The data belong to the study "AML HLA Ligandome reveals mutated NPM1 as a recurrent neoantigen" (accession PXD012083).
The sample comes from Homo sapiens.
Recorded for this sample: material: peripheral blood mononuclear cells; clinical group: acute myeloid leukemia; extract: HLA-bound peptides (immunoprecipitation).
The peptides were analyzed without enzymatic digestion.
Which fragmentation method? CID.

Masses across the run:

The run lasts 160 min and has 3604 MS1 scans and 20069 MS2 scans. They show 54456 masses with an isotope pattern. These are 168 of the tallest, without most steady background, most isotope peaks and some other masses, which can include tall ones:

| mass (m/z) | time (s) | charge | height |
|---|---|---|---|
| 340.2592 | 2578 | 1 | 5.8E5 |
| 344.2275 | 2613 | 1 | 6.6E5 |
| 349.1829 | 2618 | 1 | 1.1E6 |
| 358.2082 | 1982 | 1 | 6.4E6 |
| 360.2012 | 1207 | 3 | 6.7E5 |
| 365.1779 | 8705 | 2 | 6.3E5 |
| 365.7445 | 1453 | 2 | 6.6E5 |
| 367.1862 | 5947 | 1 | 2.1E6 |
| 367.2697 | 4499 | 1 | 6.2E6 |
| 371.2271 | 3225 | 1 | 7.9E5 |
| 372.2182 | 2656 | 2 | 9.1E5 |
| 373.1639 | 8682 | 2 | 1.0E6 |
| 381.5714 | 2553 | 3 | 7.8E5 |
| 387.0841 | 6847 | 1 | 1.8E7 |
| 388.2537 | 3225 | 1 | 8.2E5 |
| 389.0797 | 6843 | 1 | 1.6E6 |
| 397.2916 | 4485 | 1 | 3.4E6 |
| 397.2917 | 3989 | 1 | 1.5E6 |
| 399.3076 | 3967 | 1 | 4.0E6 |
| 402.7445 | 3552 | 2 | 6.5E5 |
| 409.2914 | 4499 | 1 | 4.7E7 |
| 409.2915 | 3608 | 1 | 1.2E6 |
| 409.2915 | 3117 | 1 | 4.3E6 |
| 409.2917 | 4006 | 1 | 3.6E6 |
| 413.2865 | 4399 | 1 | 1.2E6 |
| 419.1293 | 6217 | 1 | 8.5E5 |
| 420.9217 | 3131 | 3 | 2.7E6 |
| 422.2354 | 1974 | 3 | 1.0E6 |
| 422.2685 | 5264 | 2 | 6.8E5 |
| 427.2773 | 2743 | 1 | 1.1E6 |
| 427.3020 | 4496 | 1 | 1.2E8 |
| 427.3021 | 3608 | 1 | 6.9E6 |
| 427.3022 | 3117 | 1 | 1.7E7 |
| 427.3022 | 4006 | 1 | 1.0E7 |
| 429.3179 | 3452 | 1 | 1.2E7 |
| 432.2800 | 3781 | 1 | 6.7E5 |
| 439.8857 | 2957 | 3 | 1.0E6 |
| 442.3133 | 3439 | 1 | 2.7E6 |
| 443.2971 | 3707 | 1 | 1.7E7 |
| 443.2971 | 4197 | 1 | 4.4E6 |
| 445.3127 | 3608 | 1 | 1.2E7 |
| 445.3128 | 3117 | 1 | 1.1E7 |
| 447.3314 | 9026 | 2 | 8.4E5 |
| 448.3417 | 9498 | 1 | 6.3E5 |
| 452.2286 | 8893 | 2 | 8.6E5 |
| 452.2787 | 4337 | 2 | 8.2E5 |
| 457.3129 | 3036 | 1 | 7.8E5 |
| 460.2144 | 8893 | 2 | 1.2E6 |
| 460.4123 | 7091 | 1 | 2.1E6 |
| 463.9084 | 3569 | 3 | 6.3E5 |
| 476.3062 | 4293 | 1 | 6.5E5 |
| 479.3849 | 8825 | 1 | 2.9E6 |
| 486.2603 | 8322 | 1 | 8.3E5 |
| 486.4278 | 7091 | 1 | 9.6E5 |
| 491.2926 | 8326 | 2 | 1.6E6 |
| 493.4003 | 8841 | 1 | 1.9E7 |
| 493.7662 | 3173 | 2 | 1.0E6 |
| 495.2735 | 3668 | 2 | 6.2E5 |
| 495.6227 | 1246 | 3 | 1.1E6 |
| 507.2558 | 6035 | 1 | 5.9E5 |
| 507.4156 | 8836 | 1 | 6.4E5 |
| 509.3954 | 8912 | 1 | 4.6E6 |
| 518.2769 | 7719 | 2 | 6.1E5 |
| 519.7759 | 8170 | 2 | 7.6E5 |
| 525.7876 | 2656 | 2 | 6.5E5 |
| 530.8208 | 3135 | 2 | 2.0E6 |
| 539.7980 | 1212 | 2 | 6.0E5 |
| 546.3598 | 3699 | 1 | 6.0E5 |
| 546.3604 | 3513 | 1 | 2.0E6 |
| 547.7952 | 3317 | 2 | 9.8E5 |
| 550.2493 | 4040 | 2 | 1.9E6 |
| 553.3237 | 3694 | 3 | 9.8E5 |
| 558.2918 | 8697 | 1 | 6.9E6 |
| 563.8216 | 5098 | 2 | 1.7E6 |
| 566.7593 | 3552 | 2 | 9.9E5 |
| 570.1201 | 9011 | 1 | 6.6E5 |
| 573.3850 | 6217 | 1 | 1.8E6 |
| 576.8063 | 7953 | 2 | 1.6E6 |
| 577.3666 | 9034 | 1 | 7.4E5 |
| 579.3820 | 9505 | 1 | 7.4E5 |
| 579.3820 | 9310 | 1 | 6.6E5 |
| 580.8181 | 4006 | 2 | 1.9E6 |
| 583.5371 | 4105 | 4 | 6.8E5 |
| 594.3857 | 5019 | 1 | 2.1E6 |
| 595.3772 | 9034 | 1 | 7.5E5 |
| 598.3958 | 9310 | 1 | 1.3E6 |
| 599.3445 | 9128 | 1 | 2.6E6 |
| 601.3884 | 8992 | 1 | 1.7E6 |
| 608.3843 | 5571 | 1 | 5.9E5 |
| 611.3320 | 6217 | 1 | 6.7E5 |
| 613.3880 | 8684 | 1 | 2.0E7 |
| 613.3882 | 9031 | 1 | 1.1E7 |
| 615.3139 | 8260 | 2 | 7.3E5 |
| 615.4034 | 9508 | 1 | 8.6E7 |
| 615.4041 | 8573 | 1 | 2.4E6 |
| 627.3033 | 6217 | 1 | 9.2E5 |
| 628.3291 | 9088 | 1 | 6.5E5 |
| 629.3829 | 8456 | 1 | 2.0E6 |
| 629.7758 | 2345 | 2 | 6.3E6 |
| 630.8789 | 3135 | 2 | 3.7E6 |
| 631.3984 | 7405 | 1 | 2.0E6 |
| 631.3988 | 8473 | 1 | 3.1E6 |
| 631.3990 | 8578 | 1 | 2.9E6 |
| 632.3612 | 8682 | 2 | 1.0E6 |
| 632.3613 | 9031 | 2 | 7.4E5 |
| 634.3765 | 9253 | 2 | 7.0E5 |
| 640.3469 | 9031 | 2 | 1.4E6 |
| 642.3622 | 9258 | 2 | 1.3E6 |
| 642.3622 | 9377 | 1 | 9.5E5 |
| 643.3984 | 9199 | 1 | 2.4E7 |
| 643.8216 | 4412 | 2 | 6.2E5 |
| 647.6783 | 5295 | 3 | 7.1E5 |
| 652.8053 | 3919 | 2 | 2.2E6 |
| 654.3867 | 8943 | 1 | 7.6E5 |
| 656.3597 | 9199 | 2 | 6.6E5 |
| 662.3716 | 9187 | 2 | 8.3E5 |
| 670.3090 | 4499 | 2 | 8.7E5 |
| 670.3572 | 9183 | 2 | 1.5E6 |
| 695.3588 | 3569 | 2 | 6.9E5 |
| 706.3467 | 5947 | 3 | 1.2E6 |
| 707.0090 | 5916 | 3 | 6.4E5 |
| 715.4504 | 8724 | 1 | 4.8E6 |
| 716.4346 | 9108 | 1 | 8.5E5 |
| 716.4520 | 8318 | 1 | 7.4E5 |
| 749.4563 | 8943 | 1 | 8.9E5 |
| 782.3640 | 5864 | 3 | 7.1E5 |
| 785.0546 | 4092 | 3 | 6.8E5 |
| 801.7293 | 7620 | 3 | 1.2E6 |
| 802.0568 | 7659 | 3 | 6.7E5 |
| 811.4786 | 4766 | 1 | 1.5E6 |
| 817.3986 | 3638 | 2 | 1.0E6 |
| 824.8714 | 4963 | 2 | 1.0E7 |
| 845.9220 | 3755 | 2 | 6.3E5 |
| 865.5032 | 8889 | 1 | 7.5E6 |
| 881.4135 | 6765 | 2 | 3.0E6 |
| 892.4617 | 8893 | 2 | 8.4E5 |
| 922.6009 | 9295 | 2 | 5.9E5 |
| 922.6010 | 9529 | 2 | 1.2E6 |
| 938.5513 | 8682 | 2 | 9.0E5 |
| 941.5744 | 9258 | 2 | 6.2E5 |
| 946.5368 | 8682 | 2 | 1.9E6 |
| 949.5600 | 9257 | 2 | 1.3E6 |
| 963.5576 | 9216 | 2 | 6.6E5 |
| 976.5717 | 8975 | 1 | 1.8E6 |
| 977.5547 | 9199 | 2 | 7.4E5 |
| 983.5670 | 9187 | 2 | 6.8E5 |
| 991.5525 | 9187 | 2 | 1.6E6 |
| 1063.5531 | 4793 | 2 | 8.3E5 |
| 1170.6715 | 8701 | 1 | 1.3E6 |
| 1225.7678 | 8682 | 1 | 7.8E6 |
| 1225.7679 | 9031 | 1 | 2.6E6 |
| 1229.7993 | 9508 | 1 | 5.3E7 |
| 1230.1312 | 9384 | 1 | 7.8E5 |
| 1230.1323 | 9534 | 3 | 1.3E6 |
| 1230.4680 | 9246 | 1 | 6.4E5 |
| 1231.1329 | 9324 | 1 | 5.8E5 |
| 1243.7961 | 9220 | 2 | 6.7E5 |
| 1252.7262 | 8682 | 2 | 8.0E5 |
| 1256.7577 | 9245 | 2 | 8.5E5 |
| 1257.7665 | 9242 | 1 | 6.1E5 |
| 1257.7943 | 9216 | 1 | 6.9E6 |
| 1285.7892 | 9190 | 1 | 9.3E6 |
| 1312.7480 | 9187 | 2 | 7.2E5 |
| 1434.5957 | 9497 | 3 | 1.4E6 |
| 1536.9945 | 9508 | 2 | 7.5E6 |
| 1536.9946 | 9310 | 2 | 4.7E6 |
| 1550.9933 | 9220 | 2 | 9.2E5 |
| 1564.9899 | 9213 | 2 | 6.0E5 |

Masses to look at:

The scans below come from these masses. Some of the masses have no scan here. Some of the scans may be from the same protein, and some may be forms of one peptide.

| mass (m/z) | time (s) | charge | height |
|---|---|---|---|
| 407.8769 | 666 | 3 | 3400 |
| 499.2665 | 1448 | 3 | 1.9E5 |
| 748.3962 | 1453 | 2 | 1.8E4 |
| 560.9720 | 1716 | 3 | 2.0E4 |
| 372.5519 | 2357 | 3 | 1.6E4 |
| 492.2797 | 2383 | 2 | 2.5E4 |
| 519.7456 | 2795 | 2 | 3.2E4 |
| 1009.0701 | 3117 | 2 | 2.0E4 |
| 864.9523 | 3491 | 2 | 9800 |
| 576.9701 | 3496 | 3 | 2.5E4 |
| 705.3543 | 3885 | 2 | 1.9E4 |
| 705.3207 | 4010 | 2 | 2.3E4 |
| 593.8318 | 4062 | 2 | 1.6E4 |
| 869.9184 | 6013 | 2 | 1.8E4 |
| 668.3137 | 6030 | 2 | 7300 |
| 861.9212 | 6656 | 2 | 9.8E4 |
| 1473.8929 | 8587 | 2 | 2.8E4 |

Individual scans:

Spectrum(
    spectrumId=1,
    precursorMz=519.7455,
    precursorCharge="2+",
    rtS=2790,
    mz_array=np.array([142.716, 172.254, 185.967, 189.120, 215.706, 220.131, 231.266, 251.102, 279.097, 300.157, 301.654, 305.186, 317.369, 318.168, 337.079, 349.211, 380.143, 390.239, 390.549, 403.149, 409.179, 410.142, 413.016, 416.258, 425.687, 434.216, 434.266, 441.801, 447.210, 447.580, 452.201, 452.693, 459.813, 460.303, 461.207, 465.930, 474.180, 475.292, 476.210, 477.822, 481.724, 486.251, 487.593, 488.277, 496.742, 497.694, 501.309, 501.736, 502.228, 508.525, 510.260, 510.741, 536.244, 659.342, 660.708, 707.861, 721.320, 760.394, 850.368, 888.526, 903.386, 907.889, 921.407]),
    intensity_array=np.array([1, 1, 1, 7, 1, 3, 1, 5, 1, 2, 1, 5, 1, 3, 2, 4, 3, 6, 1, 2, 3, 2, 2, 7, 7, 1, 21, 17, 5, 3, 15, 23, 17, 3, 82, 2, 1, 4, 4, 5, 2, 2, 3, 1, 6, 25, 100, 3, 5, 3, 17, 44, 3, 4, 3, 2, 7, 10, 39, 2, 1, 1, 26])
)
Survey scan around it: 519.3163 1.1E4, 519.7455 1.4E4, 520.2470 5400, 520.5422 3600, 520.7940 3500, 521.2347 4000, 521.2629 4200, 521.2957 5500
Explained peaks:
y3: 318.168
y6: 659.342
y7: 760.394
b2: 279.097
b3: 380.143
b4: 536.244
b6: 721.320
b7: 850.368
b7++: 425.687
b8: 921.407
b8++: 461.207
y3-H2O: 300.157
b8-H2O: 903.386
b8-H2O++: 452.201
b8-NH3++: 452.693
a2: 251.102
parent-H2O++: 510.741
Proposed sequence: DYTRNAEAV (high, 99%)
From: Protein flightless-1 homolog (FLII, Q13045)

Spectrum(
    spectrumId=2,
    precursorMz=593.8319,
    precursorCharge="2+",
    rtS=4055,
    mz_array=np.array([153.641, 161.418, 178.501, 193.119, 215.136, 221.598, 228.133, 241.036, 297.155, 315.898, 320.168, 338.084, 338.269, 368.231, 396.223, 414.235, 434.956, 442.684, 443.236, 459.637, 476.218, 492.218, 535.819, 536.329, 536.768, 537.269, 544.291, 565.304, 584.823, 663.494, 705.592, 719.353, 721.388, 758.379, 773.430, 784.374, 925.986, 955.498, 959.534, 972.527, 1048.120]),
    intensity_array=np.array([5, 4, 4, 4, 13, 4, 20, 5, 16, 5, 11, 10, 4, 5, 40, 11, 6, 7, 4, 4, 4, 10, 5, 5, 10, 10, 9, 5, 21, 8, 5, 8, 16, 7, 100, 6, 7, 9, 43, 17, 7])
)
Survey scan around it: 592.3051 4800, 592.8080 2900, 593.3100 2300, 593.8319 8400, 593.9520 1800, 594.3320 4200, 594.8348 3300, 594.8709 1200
Explained peaks:
y2: 215.136
y8: 773.430
y10: 959.534
y11++: 544.291
b2: 228.133
b4: 414.235
b10: 972.527
b3-H2O: 297.155
b4-H2O: 396.223
b10-NH3: 955.498
parent-H2O++: 584.823
Proposed sequence: VQSVPGAHPVPV (fairly high, 90%)
From: Protein PML (PML, P29590)

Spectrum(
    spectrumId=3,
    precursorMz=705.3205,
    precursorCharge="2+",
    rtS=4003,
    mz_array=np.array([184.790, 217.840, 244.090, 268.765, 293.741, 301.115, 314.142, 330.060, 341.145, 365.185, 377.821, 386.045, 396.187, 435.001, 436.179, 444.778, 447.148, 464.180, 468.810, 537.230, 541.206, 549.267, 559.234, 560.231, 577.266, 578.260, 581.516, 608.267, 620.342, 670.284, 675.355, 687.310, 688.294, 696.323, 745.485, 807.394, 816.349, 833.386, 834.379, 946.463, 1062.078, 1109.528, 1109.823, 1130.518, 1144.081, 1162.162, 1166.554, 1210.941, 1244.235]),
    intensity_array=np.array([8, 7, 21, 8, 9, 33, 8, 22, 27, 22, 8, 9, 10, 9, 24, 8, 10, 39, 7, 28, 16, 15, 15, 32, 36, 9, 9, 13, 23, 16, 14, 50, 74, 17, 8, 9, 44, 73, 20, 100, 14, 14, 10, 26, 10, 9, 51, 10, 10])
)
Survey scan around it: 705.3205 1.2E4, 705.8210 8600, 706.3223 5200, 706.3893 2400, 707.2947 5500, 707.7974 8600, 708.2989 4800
Explained peaks:
y3: 365.185
y5: 537.230
y6: 608.267
y8: 833.386
y9: 946.463
y10: 1109.528
y11: 1166.554
b2: 244.090
b3: 301.115
b4: 464.180
b5: 577.266
y8-NH3: 816.349
b4-NH3: 447.148
b5-NH3: 560.231
b6-H2O: 687.310
b6-NH3: 688.294
a4: 436.179
a5: 549.267
parent-H2O++: 696.323
int. PAGD: 341.145
Proposed sequence: NEGYLQPAGDMSK (high, 99%)
From: Pleckstrin (PLEK, P08567)

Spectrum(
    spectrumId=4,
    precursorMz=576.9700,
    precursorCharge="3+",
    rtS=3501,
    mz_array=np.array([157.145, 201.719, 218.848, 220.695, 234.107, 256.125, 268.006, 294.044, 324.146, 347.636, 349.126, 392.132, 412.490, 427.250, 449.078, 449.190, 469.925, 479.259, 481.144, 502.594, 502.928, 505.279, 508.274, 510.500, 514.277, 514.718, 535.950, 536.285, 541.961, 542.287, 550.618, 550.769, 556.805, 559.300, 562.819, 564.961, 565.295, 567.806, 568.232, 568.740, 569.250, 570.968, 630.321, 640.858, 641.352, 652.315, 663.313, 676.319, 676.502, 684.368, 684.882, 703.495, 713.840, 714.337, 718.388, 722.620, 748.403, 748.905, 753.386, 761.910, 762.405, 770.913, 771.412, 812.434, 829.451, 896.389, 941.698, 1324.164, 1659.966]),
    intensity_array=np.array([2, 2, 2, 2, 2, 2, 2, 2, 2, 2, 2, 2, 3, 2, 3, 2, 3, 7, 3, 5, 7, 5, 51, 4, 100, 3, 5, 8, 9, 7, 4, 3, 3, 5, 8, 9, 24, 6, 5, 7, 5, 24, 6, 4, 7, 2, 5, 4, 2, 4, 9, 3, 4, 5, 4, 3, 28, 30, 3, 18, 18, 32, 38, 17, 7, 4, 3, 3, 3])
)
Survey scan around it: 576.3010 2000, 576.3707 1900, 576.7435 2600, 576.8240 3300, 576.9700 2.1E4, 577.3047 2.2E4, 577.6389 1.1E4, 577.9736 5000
Explained peaks:
y2: 234.107
y4: 449.190
y12++: 630.321
y15++: 770.913
y15+++: 514.277
b9++: 427.250
b13++: 640.858
b14++: 684.368
b15++: 748.403
b16++: 812.434
y15-H2O++: 761.910
y15-NH3++: 762.405
parent-H2O+++: 570.968
b15++ 13C: 748.905
y15++ 13C: 771.412
Proposed sequence: STPLAGRGLAERASQQS (fairly high, 90%)
From: Protein PML (PML, P29590)

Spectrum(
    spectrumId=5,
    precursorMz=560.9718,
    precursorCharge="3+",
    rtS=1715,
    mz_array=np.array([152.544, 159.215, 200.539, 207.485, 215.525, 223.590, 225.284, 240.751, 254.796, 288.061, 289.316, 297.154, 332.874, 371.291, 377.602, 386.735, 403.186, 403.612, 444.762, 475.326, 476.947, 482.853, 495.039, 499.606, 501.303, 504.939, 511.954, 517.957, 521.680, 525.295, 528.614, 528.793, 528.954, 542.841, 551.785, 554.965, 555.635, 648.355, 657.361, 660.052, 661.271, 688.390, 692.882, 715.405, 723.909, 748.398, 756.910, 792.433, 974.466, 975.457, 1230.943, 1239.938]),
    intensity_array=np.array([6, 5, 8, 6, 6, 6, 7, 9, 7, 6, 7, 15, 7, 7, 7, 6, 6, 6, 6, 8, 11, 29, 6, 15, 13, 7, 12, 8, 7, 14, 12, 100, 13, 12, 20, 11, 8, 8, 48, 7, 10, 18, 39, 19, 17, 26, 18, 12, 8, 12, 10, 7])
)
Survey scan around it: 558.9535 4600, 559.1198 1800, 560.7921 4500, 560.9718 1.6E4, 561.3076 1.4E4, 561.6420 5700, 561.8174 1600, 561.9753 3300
Explained peaks:
y12++: 657.361
y13++: 692.882
y14++: 756.910
y14+++: 504.939
y15++: 792.433
b3: 297.154
b10++: 525.295
b13++: 688.390
b14++: 723.909
y12-H2O++: 648.355
y14-NH3++: 748.398
b14-NH3++: 715.405
parent-H2O+++: 554.965
Proposed sequence: PAQAPKRTQAPTKASE (fairly high, 90%)
From: Large ribosomal subunit protein eL29 (RPL29, P47914)

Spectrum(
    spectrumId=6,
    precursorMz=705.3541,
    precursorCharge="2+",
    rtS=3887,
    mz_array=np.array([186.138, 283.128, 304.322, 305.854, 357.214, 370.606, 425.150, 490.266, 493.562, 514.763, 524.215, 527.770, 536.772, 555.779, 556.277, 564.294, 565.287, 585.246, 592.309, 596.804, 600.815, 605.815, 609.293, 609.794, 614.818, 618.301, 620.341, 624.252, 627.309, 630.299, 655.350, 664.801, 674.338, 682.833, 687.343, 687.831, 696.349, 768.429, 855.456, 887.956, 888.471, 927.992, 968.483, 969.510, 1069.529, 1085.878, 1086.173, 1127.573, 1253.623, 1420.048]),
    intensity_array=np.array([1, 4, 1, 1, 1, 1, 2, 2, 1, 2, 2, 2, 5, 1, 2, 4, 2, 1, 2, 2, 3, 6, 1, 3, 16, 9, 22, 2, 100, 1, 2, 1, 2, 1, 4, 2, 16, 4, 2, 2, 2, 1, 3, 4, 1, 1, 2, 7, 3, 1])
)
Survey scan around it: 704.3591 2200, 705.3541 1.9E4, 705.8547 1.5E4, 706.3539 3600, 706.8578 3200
Explained peaks:
y2: 283.128
y9: 968.483
y10: 1069.529
y12: 1253.623
y12++: 627.309
b7: 655.350
b8: 768.429
b9: 855.456
b10: 969.510
b12: 1127.573
b12++: 564.294
b13++: 614.818
y6-H2O: 624.252
y12-H2O++: 618.301
b12-NH3++: 555.779
b13-H2O++: 605.815
parent-H2O++: 696.349
b12-NH3++ 13C: 556.277
Proposed sequence: GVPSTGRISNSATY (high, 99%)
From: PDZ and LIM domain protein 5 (PDLIM5, Q96HC4)

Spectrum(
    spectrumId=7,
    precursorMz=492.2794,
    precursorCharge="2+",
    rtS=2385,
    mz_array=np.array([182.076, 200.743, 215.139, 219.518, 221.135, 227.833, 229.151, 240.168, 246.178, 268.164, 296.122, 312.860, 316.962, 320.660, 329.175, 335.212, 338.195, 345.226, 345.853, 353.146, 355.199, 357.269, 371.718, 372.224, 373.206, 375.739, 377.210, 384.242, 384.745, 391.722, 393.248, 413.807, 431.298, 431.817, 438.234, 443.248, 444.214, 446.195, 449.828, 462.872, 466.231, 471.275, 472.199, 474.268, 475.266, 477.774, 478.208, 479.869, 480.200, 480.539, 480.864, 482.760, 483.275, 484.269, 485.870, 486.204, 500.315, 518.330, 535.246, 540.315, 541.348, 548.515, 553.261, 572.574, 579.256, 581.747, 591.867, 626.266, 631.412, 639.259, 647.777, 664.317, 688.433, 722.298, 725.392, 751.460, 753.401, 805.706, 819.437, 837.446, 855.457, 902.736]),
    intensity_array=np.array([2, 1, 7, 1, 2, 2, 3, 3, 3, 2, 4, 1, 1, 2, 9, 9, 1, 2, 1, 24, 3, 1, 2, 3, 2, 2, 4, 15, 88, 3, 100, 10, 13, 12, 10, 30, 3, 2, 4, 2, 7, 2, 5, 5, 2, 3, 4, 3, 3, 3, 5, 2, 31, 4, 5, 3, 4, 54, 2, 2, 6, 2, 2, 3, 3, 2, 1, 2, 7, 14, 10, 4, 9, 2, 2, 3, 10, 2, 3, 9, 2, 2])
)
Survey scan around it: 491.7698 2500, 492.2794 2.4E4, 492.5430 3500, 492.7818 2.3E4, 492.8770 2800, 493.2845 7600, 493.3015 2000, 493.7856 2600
Explained peaks:
y2: 246.178
y4: 431.298
y5: 518.330
y6: 631.412
y7: 688.433
y8++: 393.248
b3: 296.122
b4: 353.146
b5: 466.231
b6: 553.261
b9: 837.446
y2-NH3: 229.151
y5-H2O: 500.315
y8-H2O++: 384.242
b6-H2O: 535.246
b9-H2O: 819.437
a5: 438.234
parent-H2O++: 483.275
int. PGL: 268.164
int. SPGL: 355.199
int. SGKV: 372.224
int. PGLSGK: 540.315
Proposed sequence: [Gln->pyro-Glu]-QSPGLSGKVK (high, 99%)
From: Protein flightless-1 homolog (FLII, Q13045)

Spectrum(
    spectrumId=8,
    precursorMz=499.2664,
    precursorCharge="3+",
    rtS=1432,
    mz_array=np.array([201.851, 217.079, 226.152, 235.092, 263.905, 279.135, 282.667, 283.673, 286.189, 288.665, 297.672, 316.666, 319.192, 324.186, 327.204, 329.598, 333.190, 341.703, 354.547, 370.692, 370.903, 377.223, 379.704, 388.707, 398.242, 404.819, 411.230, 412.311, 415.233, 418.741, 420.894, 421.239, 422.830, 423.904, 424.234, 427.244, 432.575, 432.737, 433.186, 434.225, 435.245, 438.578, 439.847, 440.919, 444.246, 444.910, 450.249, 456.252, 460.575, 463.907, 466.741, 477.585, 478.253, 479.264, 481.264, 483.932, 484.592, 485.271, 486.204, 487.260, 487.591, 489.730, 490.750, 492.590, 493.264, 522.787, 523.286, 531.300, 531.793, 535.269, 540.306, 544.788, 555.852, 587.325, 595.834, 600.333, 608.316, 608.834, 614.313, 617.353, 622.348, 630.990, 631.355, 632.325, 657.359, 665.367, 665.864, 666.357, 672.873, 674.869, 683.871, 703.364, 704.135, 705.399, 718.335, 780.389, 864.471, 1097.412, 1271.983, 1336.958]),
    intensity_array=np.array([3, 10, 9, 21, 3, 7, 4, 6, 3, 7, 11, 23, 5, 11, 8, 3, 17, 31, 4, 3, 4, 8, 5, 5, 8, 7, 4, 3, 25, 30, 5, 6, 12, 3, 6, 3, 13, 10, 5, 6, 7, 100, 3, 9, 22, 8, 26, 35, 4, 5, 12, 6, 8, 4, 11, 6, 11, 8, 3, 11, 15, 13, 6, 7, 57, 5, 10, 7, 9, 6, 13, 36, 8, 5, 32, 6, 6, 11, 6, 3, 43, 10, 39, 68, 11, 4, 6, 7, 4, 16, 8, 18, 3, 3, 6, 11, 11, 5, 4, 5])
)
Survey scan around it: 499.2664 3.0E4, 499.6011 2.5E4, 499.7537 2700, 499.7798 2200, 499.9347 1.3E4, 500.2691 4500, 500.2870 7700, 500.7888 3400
Relative to scan 5, the neutral mass is about 185.12 Da lighter. Shared peaks include that scan's y12++. Shifted by that mass, divided by the ion's charge: that scan's b10++ to 432.737 (b8++ here), b13++ to 595.834 (b11++ here), b14++ to 631.355 (b12++ here).
Explained peaks:
y2: 235.092
y4: 434.225
y5: 535.269
y6: 632.325
y6++: 316.666
y7: 703.364
y9++: 466.741
y10++: 544.788
y11++: 608.834
y12++: 657.359
y12+++: 438.578
b5++: 282.667
b6: 665.367
b6++: 333.190
b8: 864.471
b8++: 432.737
b9++: 481.264
b10++: 531.793
b11++: 595.834
b12++: 631.355
b13++: 674.869
y2-H2O: 217.079
y6-H2O: 614.313
y13-H2O++: 683.871
b6-H2O++: 324.186
b7-NH3++: 388.707
b10-H2O++: 522.787
b11-NH3++: 587.325
b12-H2O++: 622.348
b13-H2O++: 665.864
b13-NH3++: 666.357
parent-H2O+++: 493.264
int. PTK: 327.204
int. APTK: 398.242
int. PTKAS: 485.271
Proposed sequence: [Gln->pyro-Glu]-QAPKRTQAPTKASE (high, 99%)
From: Large ribosomal subunit protein eL29 (RPL29, P47914)

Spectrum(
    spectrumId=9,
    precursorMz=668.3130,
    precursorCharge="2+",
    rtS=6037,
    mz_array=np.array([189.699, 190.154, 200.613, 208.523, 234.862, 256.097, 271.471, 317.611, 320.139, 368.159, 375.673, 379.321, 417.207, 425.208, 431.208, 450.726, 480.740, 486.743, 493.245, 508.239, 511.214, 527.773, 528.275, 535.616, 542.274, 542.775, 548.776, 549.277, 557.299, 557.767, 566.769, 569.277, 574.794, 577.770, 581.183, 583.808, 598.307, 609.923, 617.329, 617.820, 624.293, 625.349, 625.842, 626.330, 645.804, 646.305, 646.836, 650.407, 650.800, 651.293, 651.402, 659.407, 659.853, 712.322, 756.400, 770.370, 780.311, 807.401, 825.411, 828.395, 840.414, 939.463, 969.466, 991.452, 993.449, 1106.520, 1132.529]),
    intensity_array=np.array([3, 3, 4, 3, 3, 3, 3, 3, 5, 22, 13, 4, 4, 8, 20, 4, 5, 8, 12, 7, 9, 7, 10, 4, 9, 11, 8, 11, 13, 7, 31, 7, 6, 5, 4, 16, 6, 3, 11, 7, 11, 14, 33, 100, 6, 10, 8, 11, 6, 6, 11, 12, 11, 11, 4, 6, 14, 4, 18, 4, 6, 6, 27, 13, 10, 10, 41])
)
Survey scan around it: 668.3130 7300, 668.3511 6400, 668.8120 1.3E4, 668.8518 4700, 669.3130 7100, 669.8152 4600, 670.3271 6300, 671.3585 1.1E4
Explained peaks:
y5: 511.214
y6: 624.293
y8: 828.395
y9: 991.452
b4: 508.239
b6: 712.322
b7: 825.411
b9: 939.463
b11++: 577.770
b7-H2O: 807.401
Proposed sequence: TDKYGFLGGSQY (fairly high, 90%)
From: TBC1 domain family member 10B (TBC1D10B, Q4KMP7)

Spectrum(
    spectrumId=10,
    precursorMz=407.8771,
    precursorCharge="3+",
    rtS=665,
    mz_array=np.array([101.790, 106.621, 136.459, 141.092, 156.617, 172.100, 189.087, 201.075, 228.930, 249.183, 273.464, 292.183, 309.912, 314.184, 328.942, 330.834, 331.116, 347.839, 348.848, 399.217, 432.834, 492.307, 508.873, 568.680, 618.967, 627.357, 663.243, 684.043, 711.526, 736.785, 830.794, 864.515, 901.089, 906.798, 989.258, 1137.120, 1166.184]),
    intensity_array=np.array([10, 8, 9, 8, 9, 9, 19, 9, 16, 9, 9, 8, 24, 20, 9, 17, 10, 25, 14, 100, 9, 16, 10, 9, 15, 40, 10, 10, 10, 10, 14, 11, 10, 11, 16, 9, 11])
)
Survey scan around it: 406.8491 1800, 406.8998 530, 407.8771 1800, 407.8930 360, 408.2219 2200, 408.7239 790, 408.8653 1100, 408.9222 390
Explained peaks: -
Proposed sequence: no confident match

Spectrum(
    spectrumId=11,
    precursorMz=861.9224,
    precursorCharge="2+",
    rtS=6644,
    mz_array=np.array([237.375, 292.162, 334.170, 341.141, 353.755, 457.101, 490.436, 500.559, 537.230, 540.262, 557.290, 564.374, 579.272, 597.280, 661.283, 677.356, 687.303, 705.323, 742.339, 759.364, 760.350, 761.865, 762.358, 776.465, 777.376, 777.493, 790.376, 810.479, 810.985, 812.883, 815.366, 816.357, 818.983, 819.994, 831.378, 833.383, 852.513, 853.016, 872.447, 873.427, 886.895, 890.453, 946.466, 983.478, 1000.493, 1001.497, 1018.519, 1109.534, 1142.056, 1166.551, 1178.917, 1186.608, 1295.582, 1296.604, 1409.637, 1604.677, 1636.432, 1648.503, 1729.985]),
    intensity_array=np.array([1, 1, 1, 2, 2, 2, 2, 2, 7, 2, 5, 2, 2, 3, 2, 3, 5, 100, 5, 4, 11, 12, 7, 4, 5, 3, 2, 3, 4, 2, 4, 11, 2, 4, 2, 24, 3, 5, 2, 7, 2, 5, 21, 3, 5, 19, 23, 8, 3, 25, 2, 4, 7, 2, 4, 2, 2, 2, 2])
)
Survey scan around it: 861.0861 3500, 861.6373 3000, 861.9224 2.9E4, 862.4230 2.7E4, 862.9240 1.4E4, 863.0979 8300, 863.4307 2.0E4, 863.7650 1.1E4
Relative to scan 3, this peptide measures about 313.20 Da heavier. Shared peaks include that scan's y5, y8, y9, y10 and y11. Moved by the same mass: scan 3's b2 to 557.290 (b5 here), b4 to 777.376 (b7 here), b5 to 890.453 (b8 here).
Explained peaks:
y5: 537.230
y7: 705.323
y8: 833.383
y9: 946.466
y10: 1109.534
y11: 1166.551
y12: 1295.582
y13: 1409.637
y14++: 761.865
b5: 557.290
b7: 777.376
b8: 890.453
b9: 1018.519
b11: 1186.608
y7-H2O: 687.303
y8-H2O: 815.366
y8-NH3: 816.357
b5-NH3: 540.262
b6-NH3: 597.280
b7-H2O: 759.364
b7-NH3: 760.350
b8-H2O: 872.447
b8-NH3: 873.427
b9-H2O: 1000.493
b9-NH3: 1001.497
Proposed sequence: SLLNEGYLQPAGDMSK (high, 99%)
From: Pleckstrin (PLEK, P08567)

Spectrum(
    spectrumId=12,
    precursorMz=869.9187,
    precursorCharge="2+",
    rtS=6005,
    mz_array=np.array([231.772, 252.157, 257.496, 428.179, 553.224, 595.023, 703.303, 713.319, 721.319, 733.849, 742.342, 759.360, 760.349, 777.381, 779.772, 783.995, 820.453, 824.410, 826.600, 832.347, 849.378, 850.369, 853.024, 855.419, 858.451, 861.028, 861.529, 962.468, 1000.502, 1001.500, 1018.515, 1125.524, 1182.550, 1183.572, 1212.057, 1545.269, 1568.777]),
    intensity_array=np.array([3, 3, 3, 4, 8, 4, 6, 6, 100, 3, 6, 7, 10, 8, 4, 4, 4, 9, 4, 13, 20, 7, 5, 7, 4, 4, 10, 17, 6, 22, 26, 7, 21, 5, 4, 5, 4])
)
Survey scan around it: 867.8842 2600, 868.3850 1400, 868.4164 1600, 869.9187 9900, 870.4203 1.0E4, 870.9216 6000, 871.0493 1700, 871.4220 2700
Compared with scan 11, this peptide measures about 15.99 Da heavier. Shared peaks include scan 11's b7 and b9. Moved by the same mass: scan 11's y5 to 553.224, y7 to 721.319, y8 to 849.378, y9 to 962.468, y10 to 1125.524.
Explained peaks:
y5: 553.224
y7: 721.319
y8: 849.378
y9: 962.468
y10: 1125.524
y11: 1182.550
y13++: 713.319
b7: 777.381
b9: 1018.515
y7-H2O: 703.303
y8-NH3: 832.347
b7-H2O: 759.360
b7-NH3: 760.349
b9-H2O: 1000.502
b9-NH3: 1001.500
Proposed sequence: SLLNEGYLQPAGDM[Oxidation]SK (fairly high, 90%)
From: Pleckstrin (PLEK, P08567)

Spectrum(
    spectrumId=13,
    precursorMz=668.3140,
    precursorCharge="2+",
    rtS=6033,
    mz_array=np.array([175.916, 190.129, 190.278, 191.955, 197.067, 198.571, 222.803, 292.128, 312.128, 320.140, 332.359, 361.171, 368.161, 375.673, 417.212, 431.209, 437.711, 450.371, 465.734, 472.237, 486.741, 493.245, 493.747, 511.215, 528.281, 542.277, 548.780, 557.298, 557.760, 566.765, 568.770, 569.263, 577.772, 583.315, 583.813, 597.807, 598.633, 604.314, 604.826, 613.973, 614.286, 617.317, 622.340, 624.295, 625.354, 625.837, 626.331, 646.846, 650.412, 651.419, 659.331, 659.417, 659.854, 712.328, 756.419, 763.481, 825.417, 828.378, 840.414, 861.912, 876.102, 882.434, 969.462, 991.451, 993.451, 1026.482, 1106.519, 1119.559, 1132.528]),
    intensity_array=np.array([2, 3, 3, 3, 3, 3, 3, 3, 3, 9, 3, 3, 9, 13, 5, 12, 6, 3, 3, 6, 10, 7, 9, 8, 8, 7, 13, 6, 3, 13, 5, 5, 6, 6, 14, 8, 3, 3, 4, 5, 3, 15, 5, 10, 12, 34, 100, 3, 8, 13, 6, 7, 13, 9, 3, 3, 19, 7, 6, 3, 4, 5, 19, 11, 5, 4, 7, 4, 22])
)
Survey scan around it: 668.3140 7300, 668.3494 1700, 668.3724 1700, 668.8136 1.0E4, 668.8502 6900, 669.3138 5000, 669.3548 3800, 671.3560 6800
The same precursor as scan 9 and at about the same time. Recurring here: scan 9's b6, b7, b11++, y5, y6, y8 and y9.
Explained peaks:
y5: 511.215
y6: 624.295
y8: 828.378
y9: 991.451
y10: 1119.559
b6: 712.328
b7: 825.417
b8: 882.434
b10: 1026.482
b11++: 577.772
y2-H2O: 292.128
b11-H2O++: 568.770
b11-NH3++: 569.263
Proposed sequence: TDKYGFLGGSQY (high, 99%)
From: TBC1 domain family member 10B (TBC1D10B, Q4KMP7)

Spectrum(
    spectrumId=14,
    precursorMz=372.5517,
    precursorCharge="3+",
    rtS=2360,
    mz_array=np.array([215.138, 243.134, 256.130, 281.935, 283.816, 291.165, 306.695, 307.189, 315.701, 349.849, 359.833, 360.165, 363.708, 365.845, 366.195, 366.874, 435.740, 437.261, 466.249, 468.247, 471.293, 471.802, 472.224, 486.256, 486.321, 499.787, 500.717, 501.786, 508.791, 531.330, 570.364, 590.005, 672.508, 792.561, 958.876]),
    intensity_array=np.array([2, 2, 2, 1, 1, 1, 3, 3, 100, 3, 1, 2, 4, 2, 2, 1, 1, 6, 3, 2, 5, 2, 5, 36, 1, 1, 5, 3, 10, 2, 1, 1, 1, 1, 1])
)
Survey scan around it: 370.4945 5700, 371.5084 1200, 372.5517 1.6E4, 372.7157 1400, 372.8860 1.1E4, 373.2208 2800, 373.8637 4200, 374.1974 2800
Explained peaks:
y5++: 315.701
y7++: 437.261
y8++: 501.786
b2: 243.134
b4: 486.256
b7++: 435.740
b8++: 499.787
y5-H2O++: 306.695
y5-NH3++: 307.189
b4-H2O: 468.247
b5-H2O++: 291.165
a2: 215.138
parent-NH3+++: 366.874
Proposed sequence: LEKDLRDKV (fairly high, 95%)
From: Apolipoprotein A-IV (APOA4, P06727)

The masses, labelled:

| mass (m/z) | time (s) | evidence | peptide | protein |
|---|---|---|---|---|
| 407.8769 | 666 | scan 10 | unassigned | - |
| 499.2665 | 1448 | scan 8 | [Gln->pyro-Glu]-QAPKRTQAPTKASE | RPL29 |
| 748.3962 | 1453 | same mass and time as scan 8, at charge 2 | [Gln->pyro-Glu]-QAPKRTQAPTKASE | RPL29 |
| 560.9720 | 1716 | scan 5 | PAQAPKRTQAPTKASE | RPL29 |
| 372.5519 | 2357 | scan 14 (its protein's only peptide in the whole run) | LEKDLRDKV | APOA4 (rests on one peptide) |
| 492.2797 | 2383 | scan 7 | [Gln->pyro-Glu]-QSPGLSGKVK | FLII |
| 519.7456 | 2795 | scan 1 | DYTRNAEAV | FLII |
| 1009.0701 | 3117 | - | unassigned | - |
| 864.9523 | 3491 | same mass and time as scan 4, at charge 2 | STPLAGRGLAERASQQS | PML |
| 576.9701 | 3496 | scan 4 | STPLAGRGLAERASQQS | PML |
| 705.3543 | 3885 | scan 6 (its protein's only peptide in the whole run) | GVPSTGRISNSATY | PDLIM5 (rests on one peptide) |
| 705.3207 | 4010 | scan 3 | NEGYLQPAGDMSK | PLEK |
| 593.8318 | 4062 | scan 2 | VQSVPGAHPVPV | PML |
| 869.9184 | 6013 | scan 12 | SLLNEGYLQPAGDM[Oxidation]SK | PLEK |
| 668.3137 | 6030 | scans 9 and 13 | TDKYGFLGGSQY | TBC1D10B |
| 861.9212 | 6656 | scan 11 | SLLNEGYLQPAGDMSK | PLEK |
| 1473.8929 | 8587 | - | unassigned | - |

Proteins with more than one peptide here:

- Scans 1 and 7: 2 peptides of Protein flightless-1 homolog (FLII, Q13045). These scans cover residues 845-853 and 855-864 of its 1269 residues.
- Scans 2 and 4: 2 peptides of Protein PML (PML, P29590). These scans cover residues 443-454 and 866-882 of its 882 residues.
- Scans 3, 11 and 12: 2 peptides of Pleckstrin (PLEK, P08567). These scans cover residues 183-198 of its 350 residues.
- Scans 5 and 8: 2 peptides of Large ribosomal subunit protein eL29 (RPL29, P47914). These scans cover residues 144-159 of its 159 residues.